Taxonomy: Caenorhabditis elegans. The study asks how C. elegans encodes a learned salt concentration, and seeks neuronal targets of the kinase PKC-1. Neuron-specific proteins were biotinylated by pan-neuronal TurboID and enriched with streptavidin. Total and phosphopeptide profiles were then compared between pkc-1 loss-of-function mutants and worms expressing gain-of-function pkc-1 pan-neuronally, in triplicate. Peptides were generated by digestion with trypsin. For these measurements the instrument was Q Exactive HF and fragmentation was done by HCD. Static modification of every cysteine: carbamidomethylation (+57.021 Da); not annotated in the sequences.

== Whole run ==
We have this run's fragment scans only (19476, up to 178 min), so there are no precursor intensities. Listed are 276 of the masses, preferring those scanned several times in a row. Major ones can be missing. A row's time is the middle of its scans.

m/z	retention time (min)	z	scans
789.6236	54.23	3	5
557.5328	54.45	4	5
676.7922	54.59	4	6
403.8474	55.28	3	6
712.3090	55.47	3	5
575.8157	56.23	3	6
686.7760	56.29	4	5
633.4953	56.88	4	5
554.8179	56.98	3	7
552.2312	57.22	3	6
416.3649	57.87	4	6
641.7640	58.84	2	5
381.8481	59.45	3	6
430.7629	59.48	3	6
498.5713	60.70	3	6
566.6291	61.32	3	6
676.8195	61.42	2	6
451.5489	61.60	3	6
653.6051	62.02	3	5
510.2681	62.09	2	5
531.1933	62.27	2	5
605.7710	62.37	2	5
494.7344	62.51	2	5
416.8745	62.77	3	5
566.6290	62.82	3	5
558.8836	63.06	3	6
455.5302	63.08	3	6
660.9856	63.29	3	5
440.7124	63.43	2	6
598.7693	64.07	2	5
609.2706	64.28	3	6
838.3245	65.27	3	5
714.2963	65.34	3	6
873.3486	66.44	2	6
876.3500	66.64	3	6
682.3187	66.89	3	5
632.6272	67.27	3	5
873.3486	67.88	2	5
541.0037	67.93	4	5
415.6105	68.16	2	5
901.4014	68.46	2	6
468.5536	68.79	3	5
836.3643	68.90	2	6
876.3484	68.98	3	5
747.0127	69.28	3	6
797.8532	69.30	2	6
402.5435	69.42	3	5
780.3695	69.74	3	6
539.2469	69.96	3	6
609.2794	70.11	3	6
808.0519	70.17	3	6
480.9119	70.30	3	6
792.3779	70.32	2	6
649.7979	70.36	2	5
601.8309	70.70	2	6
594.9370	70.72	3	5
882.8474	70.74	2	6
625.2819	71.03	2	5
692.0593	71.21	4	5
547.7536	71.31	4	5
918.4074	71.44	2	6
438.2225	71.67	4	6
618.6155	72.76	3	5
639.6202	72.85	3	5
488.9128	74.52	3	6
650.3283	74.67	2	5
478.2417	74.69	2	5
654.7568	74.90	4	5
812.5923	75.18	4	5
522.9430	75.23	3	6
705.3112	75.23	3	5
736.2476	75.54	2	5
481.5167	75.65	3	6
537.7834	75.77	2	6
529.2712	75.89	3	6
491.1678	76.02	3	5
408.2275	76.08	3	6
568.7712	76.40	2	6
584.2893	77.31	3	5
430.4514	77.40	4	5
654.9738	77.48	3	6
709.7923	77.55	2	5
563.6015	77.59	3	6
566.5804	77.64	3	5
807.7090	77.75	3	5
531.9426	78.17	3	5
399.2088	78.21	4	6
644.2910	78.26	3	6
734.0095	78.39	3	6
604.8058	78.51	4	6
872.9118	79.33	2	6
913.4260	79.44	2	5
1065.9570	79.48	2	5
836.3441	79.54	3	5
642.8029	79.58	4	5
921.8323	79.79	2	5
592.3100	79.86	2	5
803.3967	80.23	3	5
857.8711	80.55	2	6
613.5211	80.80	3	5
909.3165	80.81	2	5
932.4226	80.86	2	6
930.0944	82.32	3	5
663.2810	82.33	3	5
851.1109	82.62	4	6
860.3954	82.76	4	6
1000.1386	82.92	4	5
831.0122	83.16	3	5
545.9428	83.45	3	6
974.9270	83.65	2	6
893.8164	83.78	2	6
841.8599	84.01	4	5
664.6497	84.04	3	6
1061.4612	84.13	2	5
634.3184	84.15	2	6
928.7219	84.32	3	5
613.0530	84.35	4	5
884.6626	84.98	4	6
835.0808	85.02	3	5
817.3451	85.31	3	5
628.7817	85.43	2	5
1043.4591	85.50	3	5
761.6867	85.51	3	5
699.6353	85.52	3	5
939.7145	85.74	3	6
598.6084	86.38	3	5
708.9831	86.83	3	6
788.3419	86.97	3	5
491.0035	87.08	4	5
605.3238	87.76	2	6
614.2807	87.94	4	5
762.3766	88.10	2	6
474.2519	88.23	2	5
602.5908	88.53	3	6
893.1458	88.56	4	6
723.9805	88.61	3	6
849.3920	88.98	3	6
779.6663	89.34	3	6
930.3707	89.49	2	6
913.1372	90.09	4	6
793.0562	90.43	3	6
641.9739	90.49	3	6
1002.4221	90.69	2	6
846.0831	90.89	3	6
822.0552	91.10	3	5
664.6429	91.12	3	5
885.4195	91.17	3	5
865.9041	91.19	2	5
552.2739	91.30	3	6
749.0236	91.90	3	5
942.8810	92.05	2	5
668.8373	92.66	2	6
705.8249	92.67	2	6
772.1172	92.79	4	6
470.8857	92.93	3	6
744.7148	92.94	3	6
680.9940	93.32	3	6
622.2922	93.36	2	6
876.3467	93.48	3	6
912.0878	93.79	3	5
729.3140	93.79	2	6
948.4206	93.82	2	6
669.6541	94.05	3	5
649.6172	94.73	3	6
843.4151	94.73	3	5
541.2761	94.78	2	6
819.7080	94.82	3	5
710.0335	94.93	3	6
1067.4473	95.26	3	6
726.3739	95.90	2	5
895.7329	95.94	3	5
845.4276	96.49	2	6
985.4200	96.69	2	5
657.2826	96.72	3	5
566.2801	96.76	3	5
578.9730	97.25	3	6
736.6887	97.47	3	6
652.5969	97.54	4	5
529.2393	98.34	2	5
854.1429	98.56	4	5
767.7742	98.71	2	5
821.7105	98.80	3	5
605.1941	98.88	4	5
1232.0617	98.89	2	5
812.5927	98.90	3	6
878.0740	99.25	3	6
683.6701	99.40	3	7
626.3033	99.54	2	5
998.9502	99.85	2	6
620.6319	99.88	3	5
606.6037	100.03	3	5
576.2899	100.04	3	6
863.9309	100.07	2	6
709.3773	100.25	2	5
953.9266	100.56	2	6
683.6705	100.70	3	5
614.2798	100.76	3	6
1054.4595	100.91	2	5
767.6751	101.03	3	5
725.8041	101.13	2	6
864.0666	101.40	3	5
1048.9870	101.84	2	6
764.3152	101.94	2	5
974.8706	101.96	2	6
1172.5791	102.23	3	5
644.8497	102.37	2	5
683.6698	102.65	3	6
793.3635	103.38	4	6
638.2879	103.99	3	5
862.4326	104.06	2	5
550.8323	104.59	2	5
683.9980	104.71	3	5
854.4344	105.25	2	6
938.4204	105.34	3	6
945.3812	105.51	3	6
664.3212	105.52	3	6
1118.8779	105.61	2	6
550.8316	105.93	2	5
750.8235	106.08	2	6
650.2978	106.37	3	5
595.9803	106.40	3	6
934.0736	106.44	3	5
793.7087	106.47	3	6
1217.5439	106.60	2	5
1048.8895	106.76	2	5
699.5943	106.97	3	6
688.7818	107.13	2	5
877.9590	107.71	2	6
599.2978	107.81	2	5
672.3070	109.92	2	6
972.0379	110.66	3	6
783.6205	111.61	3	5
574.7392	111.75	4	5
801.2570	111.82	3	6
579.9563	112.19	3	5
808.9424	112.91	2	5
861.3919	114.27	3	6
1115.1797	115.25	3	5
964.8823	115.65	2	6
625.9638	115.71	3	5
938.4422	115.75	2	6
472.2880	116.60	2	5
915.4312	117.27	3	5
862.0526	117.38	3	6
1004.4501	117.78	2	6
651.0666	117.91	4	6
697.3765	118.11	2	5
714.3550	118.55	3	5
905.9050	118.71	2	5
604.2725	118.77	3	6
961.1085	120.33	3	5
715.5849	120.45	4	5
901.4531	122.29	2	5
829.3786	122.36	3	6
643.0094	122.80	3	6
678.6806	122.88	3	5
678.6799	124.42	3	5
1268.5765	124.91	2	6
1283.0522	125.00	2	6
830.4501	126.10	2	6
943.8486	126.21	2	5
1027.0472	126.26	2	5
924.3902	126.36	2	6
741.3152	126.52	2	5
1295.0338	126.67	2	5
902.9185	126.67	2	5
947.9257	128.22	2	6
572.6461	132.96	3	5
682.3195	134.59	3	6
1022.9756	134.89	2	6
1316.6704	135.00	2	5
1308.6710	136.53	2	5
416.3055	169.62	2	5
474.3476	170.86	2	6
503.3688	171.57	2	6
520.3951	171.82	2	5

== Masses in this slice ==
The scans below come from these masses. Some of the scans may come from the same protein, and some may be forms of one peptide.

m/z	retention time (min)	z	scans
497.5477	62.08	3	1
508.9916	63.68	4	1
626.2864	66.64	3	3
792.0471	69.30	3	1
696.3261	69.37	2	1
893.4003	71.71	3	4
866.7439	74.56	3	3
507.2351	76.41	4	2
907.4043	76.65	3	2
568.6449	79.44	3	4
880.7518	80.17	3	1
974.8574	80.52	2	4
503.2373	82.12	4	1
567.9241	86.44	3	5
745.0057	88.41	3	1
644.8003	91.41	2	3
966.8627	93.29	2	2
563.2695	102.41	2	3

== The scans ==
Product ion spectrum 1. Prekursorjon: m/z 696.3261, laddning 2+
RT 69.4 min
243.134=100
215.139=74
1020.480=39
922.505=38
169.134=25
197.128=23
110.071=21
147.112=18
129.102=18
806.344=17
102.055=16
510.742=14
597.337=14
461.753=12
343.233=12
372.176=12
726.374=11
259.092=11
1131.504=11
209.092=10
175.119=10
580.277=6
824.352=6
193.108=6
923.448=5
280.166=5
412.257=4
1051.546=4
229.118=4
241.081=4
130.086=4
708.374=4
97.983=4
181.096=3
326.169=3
Candidate peptides:
1) LEEPVEGQS[+79.9663]PVK (high)
Source protein: Nucleosome-remodeling factor subunit NURF301-like (nurf-1, Q6BER5)
Peak assignments: 147.112 y1, 343.233 y3, 824.352 y7, 1020.480 y9, 510.742 y9²⁺, 243.134 b2, 372.176 b3, 129.102 y1-H2O, 130.086 y1-NH3, 412.257 y4-H3PO4, 597.337 y6-H3PO4, 726.374 y7-H3PO4, 806.344 y7-H2O, 922.505 y9-H3PO4, 461.753 y9-H3PO4²⁺, 1051.546 y10-H3PO4, 1131.504 y10-H2O, 215.139 a2, 169.134 int. PV-CO, 197.128 int. PV, 229.118 int. VE, 241.081 int. EE-H2O, 259.092 int. EE, 326.169 int. EPV, 102.055 imm E

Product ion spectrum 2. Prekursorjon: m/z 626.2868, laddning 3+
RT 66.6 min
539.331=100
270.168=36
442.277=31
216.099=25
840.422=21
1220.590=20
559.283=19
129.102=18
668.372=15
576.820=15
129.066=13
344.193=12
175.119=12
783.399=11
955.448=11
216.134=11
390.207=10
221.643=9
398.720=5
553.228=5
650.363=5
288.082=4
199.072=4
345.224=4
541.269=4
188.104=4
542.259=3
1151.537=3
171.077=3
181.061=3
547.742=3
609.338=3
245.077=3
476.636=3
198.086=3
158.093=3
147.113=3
Candidate peptides:
1) TNSKQPS[+79.9663]VDGDEPPAVR (high)
Source protein: Ryanodine receptor (unc-68, A0A2C9C3E8)
Peak assignments: 175.119 y1, 345.224 y3, 442.277 y4, 221.643 y4²⁺, 539.331 y5, 270.168 y5²⁺, 668.372 y6, 783.399 y7, 840.422 y8, 955.448 y9, 216.099 b2, 559.283 b5, 158.093 y1-NH3, 650.363 y6-H2O, 1220.590 y12-H3PO4, 198.086 b2-H2O, 199.072 b2-NH3, 541.269 b5-H2O, 542.259 b5-NH3, 188.104 a2, 216.134 int. SK, 245.077 int. DE, 288.082 int. DGD, 344.193 int. SKQ

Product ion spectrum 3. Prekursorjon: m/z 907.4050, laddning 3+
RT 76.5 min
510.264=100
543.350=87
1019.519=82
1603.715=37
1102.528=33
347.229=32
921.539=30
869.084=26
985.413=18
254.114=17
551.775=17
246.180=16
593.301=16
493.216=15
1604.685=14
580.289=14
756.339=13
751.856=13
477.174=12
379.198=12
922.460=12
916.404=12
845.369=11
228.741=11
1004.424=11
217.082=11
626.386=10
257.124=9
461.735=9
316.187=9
Candidate peptides:
1) [+42.0106]-TQQSDKDAS[+79.9663]VSETTTPPTT[+79.9663]PVTVK (low)
2) [+42.0106]-T[+79.9663]QQSDKDASVSETTTPPTT[+79.9663]PVTVK (very low)
3) [+42.0106]-TQQSDKDASVS[+79.9663]ETTTPPTT[+79.9663]PVTVK (very low)
Localization is not certain.
Source protein: GSKIP domain-containing protein (lelo-1, Q22757), if the peptide is right
Peak assignments (first sequence): 246.180 y2, 347.229 y3, 543.350 y5, 922.460 y8, 461.735 y8²⁺, 1019.519 y9, 510.264 y9²⁺, 845.369 b7, 916.404 b8, 626.386 y6-H3PO4, 921.539 y9-H3PO4, 551.775 y10-H2O²⁺, 254.114 b2-H2O, 985.413 b9-H3PO4, 493.216 b9-H3PO4²⁺, 1603.715 b15-H3PO4, 217.082 int. SE, 257.124 int. QQ, 477.174 int. PPTT[+79.9663]

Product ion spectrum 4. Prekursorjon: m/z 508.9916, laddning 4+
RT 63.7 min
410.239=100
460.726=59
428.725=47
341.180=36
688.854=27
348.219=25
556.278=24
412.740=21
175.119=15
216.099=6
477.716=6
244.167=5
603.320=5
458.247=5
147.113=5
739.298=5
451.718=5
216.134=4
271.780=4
Compared with scan 2, the neutral mass is about 156.10 Da heavier. Shared peaks include that scan's b2 and y1. Moved by the same mass, divided by the ion's charge: scan 2's y5²⁺ to 348.219 (y6²⁺ here).
Candidate peptides:
1) TNSKQPS[+79.9663]VDGDEPPAVRR (medium)
2) TNS[+79.9663]KQPSVDGDEPPAVRR (very low)
Localization is not certain.
Source protein: Ryanodine receptor (unc-68, A0A2C9C3E8)
Peak assignments (first sequence): 175.119 y1, 348.219 y6²⁺, 412.740 y7²⁺, 556.278 y10²⁺, 216.099 b2, 688.854 y13-H3PO4²⁺

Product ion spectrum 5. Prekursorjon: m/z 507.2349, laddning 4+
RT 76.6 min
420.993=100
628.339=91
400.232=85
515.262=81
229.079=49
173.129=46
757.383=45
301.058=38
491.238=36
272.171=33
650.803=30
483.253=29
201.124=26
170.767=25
Candidate peptides:
1) KGS[+79.9663]IDGHM[+15.9949]LPHEIDQPR (fairly high)
Source protein: Protein Scribble homolog let-413 (let-413, O61967)
Peak assignments: 272.171 y2, 400.232 y3, 515.262 y4, 628.339 y5, 757.383 y6, 483.253 b5-H3PO4, 650.803 b12-H3PO4²⁺, 491.238 p-CH4SO⁴⁺

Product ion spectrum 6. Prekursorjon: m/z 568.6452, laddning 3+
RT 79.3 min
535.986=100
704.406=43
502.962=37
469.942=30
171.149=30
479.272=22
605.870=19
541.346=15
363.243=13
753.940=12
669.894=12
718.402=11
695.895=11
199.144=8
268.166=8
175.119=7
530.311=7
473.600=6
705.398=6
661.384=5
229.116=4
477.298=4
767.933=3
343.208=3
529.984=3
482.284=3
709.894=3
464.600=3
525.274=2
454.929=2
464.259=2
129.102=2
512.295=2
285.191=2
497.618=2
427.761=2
Candidate peptides:
1) VVS[+79.9663]QEKVEILRPAR (high)
Source protein: Mannosyl-oligosaccharide 1,2-alpha-mannosidase mans-2 (mans-2, Q18788)
Peak assignments: 175.119 y1, 343.208 y3, 363.243 y6²⁺, 427.761 y7²⁺, 477.298 y8²⁺, 541.346 y9²⁺, 605.870 y10²⁺, 669.894 y11²⁺, 199.144 b2, 482.284 y4-NH3, 661.384 y11-NH3²⁺, 704.406 y12-H3PO4²⁺, 753.940 y13-H3PO4²⁺, 268.166 b3-H3PO4, 525.274 b5-H3PO4, 171.149 a2, 535.986 p-H3PO4³⁺

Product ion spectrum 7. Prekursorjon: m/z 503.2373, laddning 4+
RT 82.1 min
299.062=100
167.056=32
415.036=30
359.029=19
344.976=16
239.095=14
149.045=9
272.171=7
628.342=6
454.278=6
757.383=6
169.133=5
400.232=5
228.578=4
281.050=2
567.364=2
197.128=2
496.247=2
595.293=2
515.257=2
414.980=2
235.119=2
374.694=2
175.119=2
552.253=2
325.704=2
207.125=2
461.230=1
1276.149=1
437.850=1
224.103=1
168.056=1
Against scan 5, this peptide measures about 15.99 Da lighter. Recurring here: that scan's y2, y3, y4, y5 and y6.
Candidate peptides:
1) KGS[+79.9663]IDGHMLPHEIDQPR (fairly high)
Source protein: Protein Scribble homolog let-413 (let-413, O61967)
Peak assignments: 175.119 y1, 272.171 y2, 400.232 y3, 515.257 y4, 628.342 y5, 757.383 y6, 496.247 y8²⁺, 461.230 b9-H3PO4²⁺

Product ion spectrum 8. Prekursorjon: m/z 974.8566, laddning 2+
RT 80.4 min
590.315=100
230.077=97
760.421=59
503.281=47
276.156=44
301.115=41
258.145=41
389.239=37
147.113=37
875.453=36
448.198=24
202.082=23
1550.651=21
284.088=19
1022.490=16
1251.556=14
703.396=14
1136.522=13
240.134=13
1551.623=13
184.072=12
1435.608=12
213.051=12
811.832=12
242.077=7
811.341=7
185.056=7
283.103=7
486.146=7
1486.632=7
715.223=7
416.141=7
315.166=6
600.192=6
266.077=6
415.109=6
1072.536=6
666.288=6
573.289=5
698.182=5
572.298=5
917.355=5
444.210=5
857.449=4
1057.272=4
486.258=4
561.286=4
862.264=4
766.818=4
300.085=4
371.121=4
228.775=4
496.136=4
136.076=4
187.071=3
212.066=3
Candidate peptides:
1) NDADS[+79.9663]DDNM[+15.9949]DGLSNLEK (high)
Source protein: Proteasome component Ecm29 N-terminal domain-containing protein (ecps-1, Q18983)
Peak assignments: 147.113 y1, 276.156 y2, 389.239 y3, 503.281 y4, 590.315 y5, 703.396 y6, 760.421 y7, 875.453 y8, 1022.490 y9, 1136.522 y10, 1251.556 y11, 230.077 b2, 301.115 b3, 416.141 b4, 258.145 y2-H2O, 486.258 y4-NH3, 572.298 y5-H2O, 573.289 y5-NH3, 857.449 y8-H2O, 1435.608 y13-H3PO4, 811.341 y15-H3PO4²⁺, 212.066 b2-H2O, 213.051 b2-NH3, 283.103 b3-H2O, 284.088 b3-NH3, 600.192 b6-H3PO4, 715.223 b7-H3PO4, 202.082 a2, 187.071 int. DA, 315.166 int. LSN, 444.210 int. SNLE

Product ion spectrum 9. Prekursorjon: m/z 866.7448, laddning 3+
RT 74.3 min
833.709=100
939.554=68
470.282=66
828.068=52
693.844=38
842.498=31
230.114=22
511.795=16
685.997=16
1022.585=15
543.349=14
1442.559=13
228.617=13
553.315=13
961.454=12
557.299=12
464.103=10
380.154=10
Candidate peptides:
1) TQQSDKDASVSETTT[+79.9663]PPTTPVTVK (low)
2) TQQSDKDAS[+79.9663]VSETTTPPTTPVTVK (very low)
3) TQQS[+79.9663]DKDASVSETTTPPTTPVTVK (very low)
Localization is not certain.
Source protein: GSKIP domain-containing protein (lelo-1, Q22757), if the peptide is right
Peak assignments (first sequence): 543.349 y5, 842.498 y8, 939.554 y9, 470.282 y9²⁺, 230.114 b2, 1022.585 y10-H3PO4, 511.795 y10-H3PO4²⁺

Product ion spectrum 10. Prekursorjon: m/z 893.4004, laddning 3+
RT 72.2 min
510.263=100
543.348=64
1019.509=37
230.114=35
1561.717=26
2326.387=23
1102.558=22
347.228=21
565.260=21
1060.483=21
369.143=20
Candidate peptides:
1) TQQSDKDASVSETTT[+79.9663]PPTT[+79.9663]PVTVK (very low)
2) TQQSDKDASVS[+79.9663]ETTTPPTT[+79.9663]PVTVK (very low)
3) TQQSDKDASVSETTT[+79.9663]PPT[+79.9663]TPVTVK (very low)
4) TQQSDKDASVSET[+79.9663]TTPPTT[+79.9663]PVTVK (very low)
Localization is not certain.
Source protein: GSKIP domain-containing protein (lelo-1, Q22757), if the peptide is right
Peak assignments (first sequence): 347.228 y3, 543.348 y5, 1019.509 y9, 510.263 y9²⁺, 230.114 b2, 1060.483 b10, 1102.558 y10-H3PO4, 565.260 b11-H2O²⁺, 1561.717 b15-H3PO4

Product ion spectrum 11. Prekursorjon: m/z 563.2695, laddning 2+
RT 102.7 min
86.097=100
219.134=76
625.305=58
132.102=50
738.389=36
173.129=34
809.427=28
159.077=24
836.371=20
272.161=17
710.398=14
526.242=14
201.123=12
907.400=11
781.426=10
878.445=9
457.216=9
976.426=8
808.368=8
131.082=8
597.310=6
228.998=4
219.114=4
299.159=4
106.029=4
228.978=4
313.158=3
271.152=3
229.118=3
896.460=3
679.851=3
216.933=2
Candidate peptides:
1) NRADS[+79.9663]VLASI (high)
Source protein: Dolichyl-diphosphooligosaccharide--protein glycosyltransferase subunit 1 (ribo-1, Q9GZH4)
Peak assignments: 132.102 y1, 219.134 y2, 271.152 b2, 457.216 b4, 836.371 b7, 907.400 b8, 201.123 y2-H2O, 272.161 y3-H2O, 526.242 b5-H3PO4, 625.305 b6-H3PO4, 313.158 b6-H3PO4²⁺, 738.389 b7-H3PO4, 809.427 b8-H3PO4, 896.460 b9-H3PO4, 976.426 b9-H2O, 808.368 a7, 131.082 int. AS-CO, 159.077 int. AS, 86.097 imm L/I

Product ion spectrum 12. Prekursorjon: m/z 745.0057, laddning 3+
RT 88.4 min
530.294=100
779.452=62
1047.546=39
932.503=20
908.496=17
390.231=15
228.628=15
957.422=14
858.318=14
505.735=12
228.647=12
Candidate peptides:
1) ANSRS[+79.9663]FDAGSLDTSTLPTGQK (very low)
2) ANS[+79.9663]RSFDAGSLDTSTLPTGQK (very low)
Localization is not certain.
Source protein: Ryanodine receptor (unc-68, A0A2C9C3E8), if the peptide is right
Peak assignments (first sequence): 530.294 y5, 932.503 y9, 1047.546 y10, 858.318 b7

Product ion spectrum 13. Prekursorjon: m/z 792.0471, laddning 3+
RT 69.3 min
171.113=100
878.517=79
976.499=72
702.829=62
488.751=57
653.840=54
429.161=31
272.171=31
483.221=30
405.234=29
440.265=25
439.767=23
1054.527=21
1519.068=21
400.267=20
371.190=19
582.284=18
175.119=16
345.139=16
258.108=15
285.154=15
Candidate peptides:
1) VATGDGVQELPESDPS[+79.9663]PSKKPR (low)
2) VATGDGVQELPESDPSPS[+79.9663]KKPR (very low)
Localization is not certain.
Source protein: Uncharacterized protein (CELE_Y71G12B.3, Q95XM1)
Peak assignments (first sequence): 175.119 y1, 272.171 y2, 400.267 y3, 976.499 y8, 488.751 y8²⁺, 702.829 y12²⁺, 171.113 b2, 878.517 y8-H3PO4, 439.767 y8-H3PO4²⁺, 653.840 y12-H3PO4²⁺, 483.221 b6-H2O, 582.284 b7-H2O, 258.108 int. QE, 285.154 int. GVQ, 345.139 int. ATGD, 371.190 int. QEL, 429.161 int. PESD, 440.265 y8-H3PO4²⁺ iso1

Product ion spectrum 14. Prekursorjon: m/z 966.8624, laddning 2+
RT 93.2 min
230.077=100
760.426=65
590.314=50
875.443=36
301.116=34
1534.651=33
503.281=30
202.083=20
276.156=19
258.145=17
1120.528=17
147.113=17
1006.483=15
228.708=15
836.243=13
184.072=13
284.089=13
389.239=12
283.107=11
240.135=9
Relative to scan 8, this peptide measures about 15.99 Da lighter. Recurring here: that scan's b3, y1, y2, y3, y4, y5, y7 and y8. Shifted by that mass: scan 8's y9 to 1006.483, y10 to 1120.528.
Candidate peptides:
1) NDADS[+79.9663]DDNMDGLSNLEK (high)
Source protein: Proteasome component Ecm29 N-terminal domain-containing protein (ecps-1, Q18983)
Peak assignments: 147.113 y1, 276.156 y2, 389.239 y3, 503.281 y4, 590.314 y5, 760.426 y7, 875.443 y8, 1006.483 y9, 1120.528 y10, 230.077 b2, 301.116 b3, 258.145 y2-H2O, 1534.651 y14-H3PO4, 283.107 b3-H2O, 284.089 b3-NH3, 202.083 a2

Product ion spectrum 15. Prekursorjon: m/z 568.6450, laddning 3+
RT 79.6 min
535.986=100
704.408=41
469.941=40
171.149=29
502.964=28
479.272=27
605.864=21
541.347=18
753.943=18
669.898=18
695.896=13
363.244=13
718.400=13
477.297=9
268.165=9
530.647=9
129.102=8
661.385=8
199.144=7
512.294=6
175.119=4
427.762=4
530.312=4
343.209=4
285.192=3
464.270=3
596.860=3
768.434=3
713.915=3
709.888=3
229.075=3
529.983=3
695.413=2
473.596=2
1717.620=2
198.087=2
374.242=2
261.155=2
Same precursor as scan 6 and at about the same time. Shared peaks include scan 6's y1, y3, y6²⁺, y7²⁺, y8²⁺, y9²⁺, y10²⁺ and y11²⁺.
Candidate peptides:
1) VVS[+79.9663]QEKVEILRPAR (high)
Source protein: Mannosyl-oligosaccharide 1,2-alpha-mannosidase mans-2 (mans-2, Q18788)
Peak assignments: 175.119 y1, 343.209 y3, 363.244 y6²⁺, 427.762 y7²⁺, 477.297 y8²⁺, 541.347 y9²⁺, 605.864 y10²⁺, 669.898 y11²⁺, 199.144 b2, 596.860 y10-H2O²⁺, 661.385 y11-NH3²⁺, 704.408 y12-H3PO4²⁺, 753.943 y13-H3PO4²⁺, 268.165 b3-H3PO4, 171.149 a2, 535.986 p-H3PO4³⁺

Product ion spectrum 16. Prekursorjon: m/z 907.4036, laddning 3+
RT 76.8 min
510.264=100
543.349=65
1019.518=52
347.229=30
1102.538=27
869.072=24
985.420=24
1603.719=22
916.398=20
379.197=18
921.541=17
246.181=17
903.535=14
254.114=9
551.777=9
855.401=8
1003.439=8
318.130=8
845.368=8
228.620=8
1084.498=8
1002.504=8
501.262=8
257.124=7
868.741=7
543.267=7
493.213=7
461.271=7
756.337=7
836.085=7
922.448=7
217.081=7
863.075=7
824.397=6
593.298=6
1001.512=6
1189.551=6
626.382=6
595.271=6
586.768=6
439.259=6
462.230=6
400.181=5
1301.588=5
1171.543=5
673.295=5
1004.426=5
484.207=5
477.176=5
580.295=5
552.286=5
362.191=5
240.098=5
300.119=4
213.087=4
Candidate peptides:
1) [+42.0106]-TQQSDKDASVSETTT[+79.9663]PPTT[+79.9663]PVTVK (medium)
2) [+42.0106]-TQQSDKDASVSETTT[+79.9663]PPT[+79.9663]TPVTVK (very low)
3) [+42.0106]-TQQSDKDASVSET[+79.9663]TTPPTT[+79.9663]PVTVK (very low)
Localization is not certain.
Source protein: GSKIP domain-containing protein (lelo-1, Q22757)
Peak assignments (first sequence): 246.181 y2, 347.229 y3, 543.349 y5, 922.448 y8, 1019.518 y9, 510.264 y9²⁺, 1301.588 y11, 400.181 b3, 845.368 b7, 916.398 b8, 1003.439 b9, 1189.551 b11, 595.271 b11²⁺, 626.382 y6-H3PO4, 921.541 y9-H3PO4, 1001.512 y9-H2O, 1002.504 y9-NH3, 461.271 y9-H3PO4²⁺, 501.262 y9-H2O²⁺, 1102.538 y10-H3PO4, 551.777 y10-H3PO4²⁺, 254.114 b2-H2O, 985.420 b9-H2O, 493.213 b9-H2O²⁺, 1084.498 b10-H2O, 1171.543 b11-H2O, 586.768 b11-NH3²⁺, 1603.719 b15-H3PO4, 217.081 int. SE, 257.124 int. QQ, 300.119 int. SET-H2O, 318.130 int. SET, 477.176 int. TT[+79.9663]PP, 673.295 int. PPTT[+79.9663]PV

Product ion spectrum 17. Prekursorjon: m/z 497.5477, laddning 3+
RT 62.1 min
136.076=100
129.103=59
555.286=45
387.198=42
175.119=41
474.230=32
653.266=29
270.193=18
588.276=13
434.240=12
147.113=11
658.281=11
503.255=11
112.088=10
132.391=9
Candidate peptides:
1) RIS[+79.9663]TDYSNSPDR (medium)
2) RIST[+79.9663]DYSNSPDR (very low)
Localization is not certain.
Source protein: Nuclear hormone receptor family member nhr-71 (nhr-71, Q9GTD4)
Peak assignments (first sequence): 175.119 y1, 387.198 y3, 474.230 y4, 588.276 y5, 270.193 b2, 653.266 b5, 658.281 y6-NH3, 555.286 b5-H3PO4, 112.088 imm R-NH3, 136.076 imm Y

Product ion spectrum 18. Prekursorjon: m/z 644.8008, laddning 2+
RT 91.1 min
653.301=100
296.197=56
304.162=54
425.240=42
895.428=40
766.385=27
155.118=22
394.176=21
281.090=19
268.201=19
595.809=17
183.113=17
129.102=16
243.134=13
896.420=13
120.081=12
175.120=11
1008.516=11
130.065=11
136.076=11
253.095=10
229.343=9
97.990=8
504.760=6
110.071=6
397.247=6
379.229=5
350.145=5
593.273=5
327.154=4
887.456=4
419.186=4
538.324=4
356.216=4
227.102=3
Candidate peptides:
1) S[+79.9663]LLELPHDER (high)
Source protein: Ryanodine receptor (unc-68, A0A2C9C3E8)
Peak assignments: 175.120 y1, 304.162 y2, 419.186 y3, 653.301 y5, 327.154 y5²⁺, 766.385 y6, 895.428 y7, 1008.516 y8, 504.760 y8²⁺, 281.090 b2, 394.176 b3, 183.113 b2-H3PO4, 296.197 b3-H3PO4, 425.240 b4-H3PO4, 538.324 b5-H3PO4, 887.456 b8-H3PO4, 253.095 a2, 595.809 p-H3PO4²⁺, 243.134 int. LE, 350.145 int. PHD, 356.216 int. LLE, 110.071 imm H

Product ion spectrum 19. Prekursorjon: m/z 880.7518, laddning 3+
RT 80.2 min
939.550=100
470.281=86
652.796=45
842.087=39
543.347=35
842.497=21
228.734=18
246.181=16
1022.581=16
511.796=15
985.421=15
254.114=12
Candidate peptides:
1) [+42.0106]-TQQSDKDASVSETTT[+79.9663]PPTTPVTVK (very low)
2) [+42.0106]-T[+79.9663]QQSDKDASVSETTTPPTTPVTVK (very low)
3) [+42.0106]-TQQS[+79.9663]DKDASVSETTTPPTTPVTVK (very low)
Localization is not certain.
Source protein: GSKIP domain-containing protein (lelo-1, Q22757), if the peptide is right
Peak assignments (first sequence): 246.181 y2, 543.347 y5, 842.497 y8, 939.550 y9, 470.281 y9²⁺, 1022.581 y10-H3PO4, 511.796 y10-H3PO4²⁺, 254.114 b2-H2O, 985.421 b9-H2O

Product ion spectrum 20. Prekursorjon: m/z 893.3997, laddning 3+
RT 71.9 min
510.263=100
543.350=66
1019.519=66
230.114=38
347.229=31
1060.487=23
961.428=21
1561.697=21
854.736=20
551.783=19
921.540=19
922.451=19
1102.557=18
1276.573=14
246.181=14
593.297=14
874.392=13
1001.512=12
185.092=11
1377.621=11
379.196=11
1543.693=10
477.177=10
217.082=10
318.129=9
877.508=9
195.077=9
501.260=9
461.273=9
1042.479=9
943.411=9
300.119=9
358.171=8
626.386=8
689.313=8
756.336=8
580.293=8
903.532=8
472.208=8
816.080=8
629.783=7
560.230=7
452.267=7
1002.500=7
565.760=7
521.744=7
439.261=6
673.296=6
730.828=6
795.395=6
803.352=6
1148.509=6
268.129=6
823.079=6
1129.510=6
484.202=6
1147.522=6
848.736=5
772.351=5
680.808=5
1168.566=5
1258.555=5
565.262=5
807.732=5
Candidate peptides:
1) TQQSDKDASVSETTT[+79.9663]PPTT[+79.9663]PVTVK (fairly high)
2) TQQSDKDASVSETT[+79.9663]TPPTT[+79.9663]PVTVK (very low)
Localization is not certain.
Source protein: GSKIP domain-containing protein (lelo-1, Q22757)
Peak assignments (first sequence): 246.181 y2, 347.229 y3, 543.350 y5, 1019.519 y9, 510.263 y9²⁺, 230.114 b2, 358.171 b3, 560.230 b5, 803.352 b7, 874.392 b8, 961.428 b9, 1060.487 b10, 1147.522 b11, 1276.573 b12, 1377.621 b13, 689.313 b13²⁺, 626.386 y6-H3PO4, 921.540 y9-H3PO4, 1001.512 y9-H2O, 1002.500 y9-NH3, 461.273 y9-H3PO4²⁺, 501.260 y9-H2O²⁺, 1102.557 y10-H3PO4, 551.783 y10-H3PO4²⁺, 943.411 b9-H2O, 472.208 b9-H2O²⁺, 1042.479 b10-H2O, 521.744 b10-H2O²⁺, 1129.510 b11-H2O, 565.262 b11-H2O²⁺, 1258.555 b12-H2O, 629.783 b12-H2O²⁺, 730.828 b14-H2O²⁺, 1561.697 b15-H3PO4, 217.082 int. SE, 300.119 int. SET-H2O, 318.129 int. SET, 477.177 int. TT[+79.9663]PP, 673.296 int. PPTT[+79.9663]PV, 565.760 b11-H2O²⁺ iso1

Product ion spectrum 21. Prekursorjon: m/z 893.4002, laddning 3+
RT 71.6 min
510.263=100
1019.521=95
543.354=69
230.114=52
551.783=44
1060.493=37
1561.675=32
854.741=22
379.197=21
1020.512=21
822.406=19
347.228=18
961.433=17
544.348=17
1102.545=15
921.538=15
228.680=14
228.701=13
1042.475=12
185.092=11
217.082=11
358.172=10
Same precursor as scan 20 and at about the same time. The peaks in common include that scan's b2, b3, b9, b10, y3, y5, y9 and y9²⁺.
Candidate peptides:
1) TQQSDKDASVSETTT[+79.9663]PPTT[+79.9663]PVTVK (low)
2) TQQSDKDASVSETTT[+79.9663]PPT[+79.9663]TPVTVK (very low)
3) TQQSDKDASVSET[+79.9663]TTPPTT[+79.9663]PVTVK (very low)
Localization is not certain.
Source protein: GSKIP domain-containing protein (lelo-1, Q22757), if the peptide is right
Peak assignments (first sequence): 347.228 y3, 543.354 y5, 1019.521 y9, 510.263 y9²⁺, 230.114 b2, 358.172 b3, 961.433 b9, 1060.493 b10, 921.538 y9-H3PO4, 1102.545 y10-H3PO4, 551.783 y10-H3PO4²⁺, 1042.475 b10-H2O, 217.082 int. SE

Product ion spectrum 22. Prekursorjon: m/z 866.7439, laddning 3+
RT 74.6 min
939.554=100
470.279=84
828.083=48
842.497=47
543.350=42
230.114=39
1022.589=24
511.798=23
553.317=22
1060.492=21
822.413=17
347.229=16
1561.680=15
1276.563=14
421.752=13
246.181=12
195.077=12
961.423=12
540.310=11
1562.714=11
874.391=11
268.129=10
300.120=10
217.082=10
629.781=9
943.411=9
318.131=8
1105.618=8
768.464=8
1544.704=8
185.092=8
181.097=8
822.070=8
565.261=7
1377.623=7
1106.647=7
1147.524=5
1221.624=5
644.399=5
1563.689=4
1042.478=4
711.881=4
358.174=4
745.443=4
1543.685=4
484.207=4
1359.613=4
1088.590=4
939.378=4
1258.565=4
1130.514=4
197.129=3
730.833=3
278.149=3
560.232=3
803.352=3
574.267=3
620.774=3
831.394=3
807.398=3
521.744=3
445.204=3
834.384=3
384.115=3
Against scan 20, the neutral mass is about 79.97 Da lighter. Recurring here: that scan's b9, b10, b11, b12, b13, y2, y3 and y5. Shifted by that mass, divided by the ion's charge: that scan's y9 to 939.554, y9²⁺ to 470.279.
Candidate peptides:
1) TQQSDKDASVSETTT[+79.9663]PPTTPVTVK (fairly high)
Source protein: GSKIP domain-containing protein (lelo-1, Q22757)
Peak assignments: 246.181 y2, 347.229 y3, 543.350 y5, 644.399 y6, 745.443 y7, 842.497 y8, 421.752 y8²⁺, 939.554 y9, 470.279 y9²⁺, 1221.624 y11, 230.114 b2, 358.174 b3, 445.204 b4, 560.232 b5, 803.352 b7, 874.391 b8, 961.423 b9, 1060.492 b10, 1147.524 b11, 574.267 b11²⁺, 1276.563 b12, 1377.623 b13, 1022.589 y10-H3PO4, 511.798 y10-H3PO4²⁺, 943.411 b9-H2O, 1042.478 b10-H2O, 521.744 b10-H2O²⁺, 565.261 b11-H2O²⁺, 1258.565 b12-H2O, 629.781 b12-H2O²⁺, 1359.613 b13-H2O, 730.833 b14-H2O²⁺, 197.129 int. PV, 217.082 int. SE, 300.120 int. SET-H2O, 318.131 int. SET, 384.115 int. TTT[+79.9663]

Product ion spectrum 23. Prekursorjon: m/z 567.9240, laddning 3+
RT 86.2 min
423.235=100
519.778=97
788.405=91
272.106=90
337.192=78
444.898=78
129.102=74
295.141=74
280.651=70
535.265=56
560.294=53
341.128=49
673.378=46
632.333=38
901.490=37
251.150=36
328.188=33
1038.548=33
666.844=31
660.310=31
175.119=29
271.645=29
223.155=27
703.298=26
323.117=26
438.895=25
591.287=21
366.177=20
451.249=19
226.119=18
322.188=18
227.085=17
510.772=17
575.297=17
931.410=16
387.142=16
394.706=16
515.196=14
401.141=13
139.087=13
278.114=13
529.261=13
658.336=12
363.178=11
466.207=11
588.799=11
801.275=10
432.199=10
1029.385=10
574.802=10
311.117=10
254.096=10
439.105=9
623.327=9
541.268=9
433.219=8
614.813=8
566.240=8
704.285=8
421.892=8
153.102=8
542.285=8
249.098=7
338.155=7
Candidate peptides: unidentified

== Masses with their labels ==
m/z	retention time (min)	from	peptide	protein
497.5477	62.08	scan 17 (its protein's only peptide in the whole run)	RIS[+79.9663]TDYSNSPDR (site uncertain)	nhr-71 (rests on one peptide)
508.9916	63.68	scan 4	TNSKQPS[+79.9663]VDGDEPPAVRR (site uncertain)	unc-68
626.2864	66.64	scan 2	TNSKQPS[+79.9663]VDGDEPPAVR	unc-68
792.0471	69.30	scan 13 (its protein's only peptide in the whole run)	VATGDGVQELPESDPS[+79.9663]PSKKPR (site uncertain)	Uncharacterized protein (Q95XM1) (rests on one peptide)
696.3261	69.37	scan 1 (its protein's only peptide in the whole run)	LEEPVEGQS[+79.9663]PVK	nurf-1 (rests on one peptide)
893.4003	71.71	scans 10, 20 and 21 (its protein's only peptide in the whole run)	TQQSDKDASVSETTT[+79.9663]PPTT[+79.9663]PVTVK (site uncertain)	lelo-1 (rests on one peptide)
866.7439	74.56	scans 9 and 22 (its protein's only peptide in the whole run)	TQQSDKDASVSETTT[+79.9663]PPTTPVTVK	lelo-1 (rests on one peptide)
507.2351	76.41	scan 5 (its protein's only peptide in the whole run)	KGS[+79.9663]IDGHM[+15.9949]LPHEIDQPR	let-413 (rests on one peptide)
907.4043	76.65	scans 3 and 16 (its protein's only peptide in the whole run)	[+42.0106]-TQQSDKDASVSETTT[+79.9663]PPTT[+79.9663]PVTVK (site uncertain)	lelo-1 (rests on one peptide)
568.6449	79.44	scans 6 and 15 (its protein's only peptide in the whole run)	VVS[+79.9663]QEKVEILRPAR	mans-2 (rests on one peptide)
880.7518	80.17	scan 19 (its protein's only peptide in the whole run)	[+42.0106]-TQQSDKDASVSETTT[+79.9663]PPTTPVTVK (only a guess)	lelo-1, if the peptide is right (rests on one peptide)
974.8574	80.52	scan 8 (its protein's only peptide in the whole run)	NDADS[+79.9663]DDNM[+15.9949]DGLSNLEK	ecps-1 (rests on one peptide)
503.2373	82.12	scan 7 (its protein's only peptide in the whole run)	KGS[+79.9663]IDGHMLPHEIDQPR	let-413 (rests on one peptide)
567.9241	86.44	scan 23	unknown	-
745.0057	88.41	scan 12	ANSRS[+79.9663]FDAGSLDTSTLPTGQK (only a guess)	unc-68, if the peptide is right
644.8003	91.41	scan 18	S[+79.9663]LLELPHDER	unc-68
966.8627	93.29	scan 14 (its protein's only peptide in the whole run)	NDADS[+79.9663]DDNMDGLSNLEK	ecps-1 (rests on one peptide)
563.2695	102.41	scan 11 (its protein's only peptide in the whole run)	NRADS[+79.9663]VLASI	ribo-1 (rests on one peptide)

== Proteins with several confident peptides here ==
- Scans 2, 4 and 18: 3 peptides of Ryanodine receptor (unc-68, A0A2C9C3E8). These scans cover residues 1377-1404 of its 5202 residues. Scan 12 may belong here too.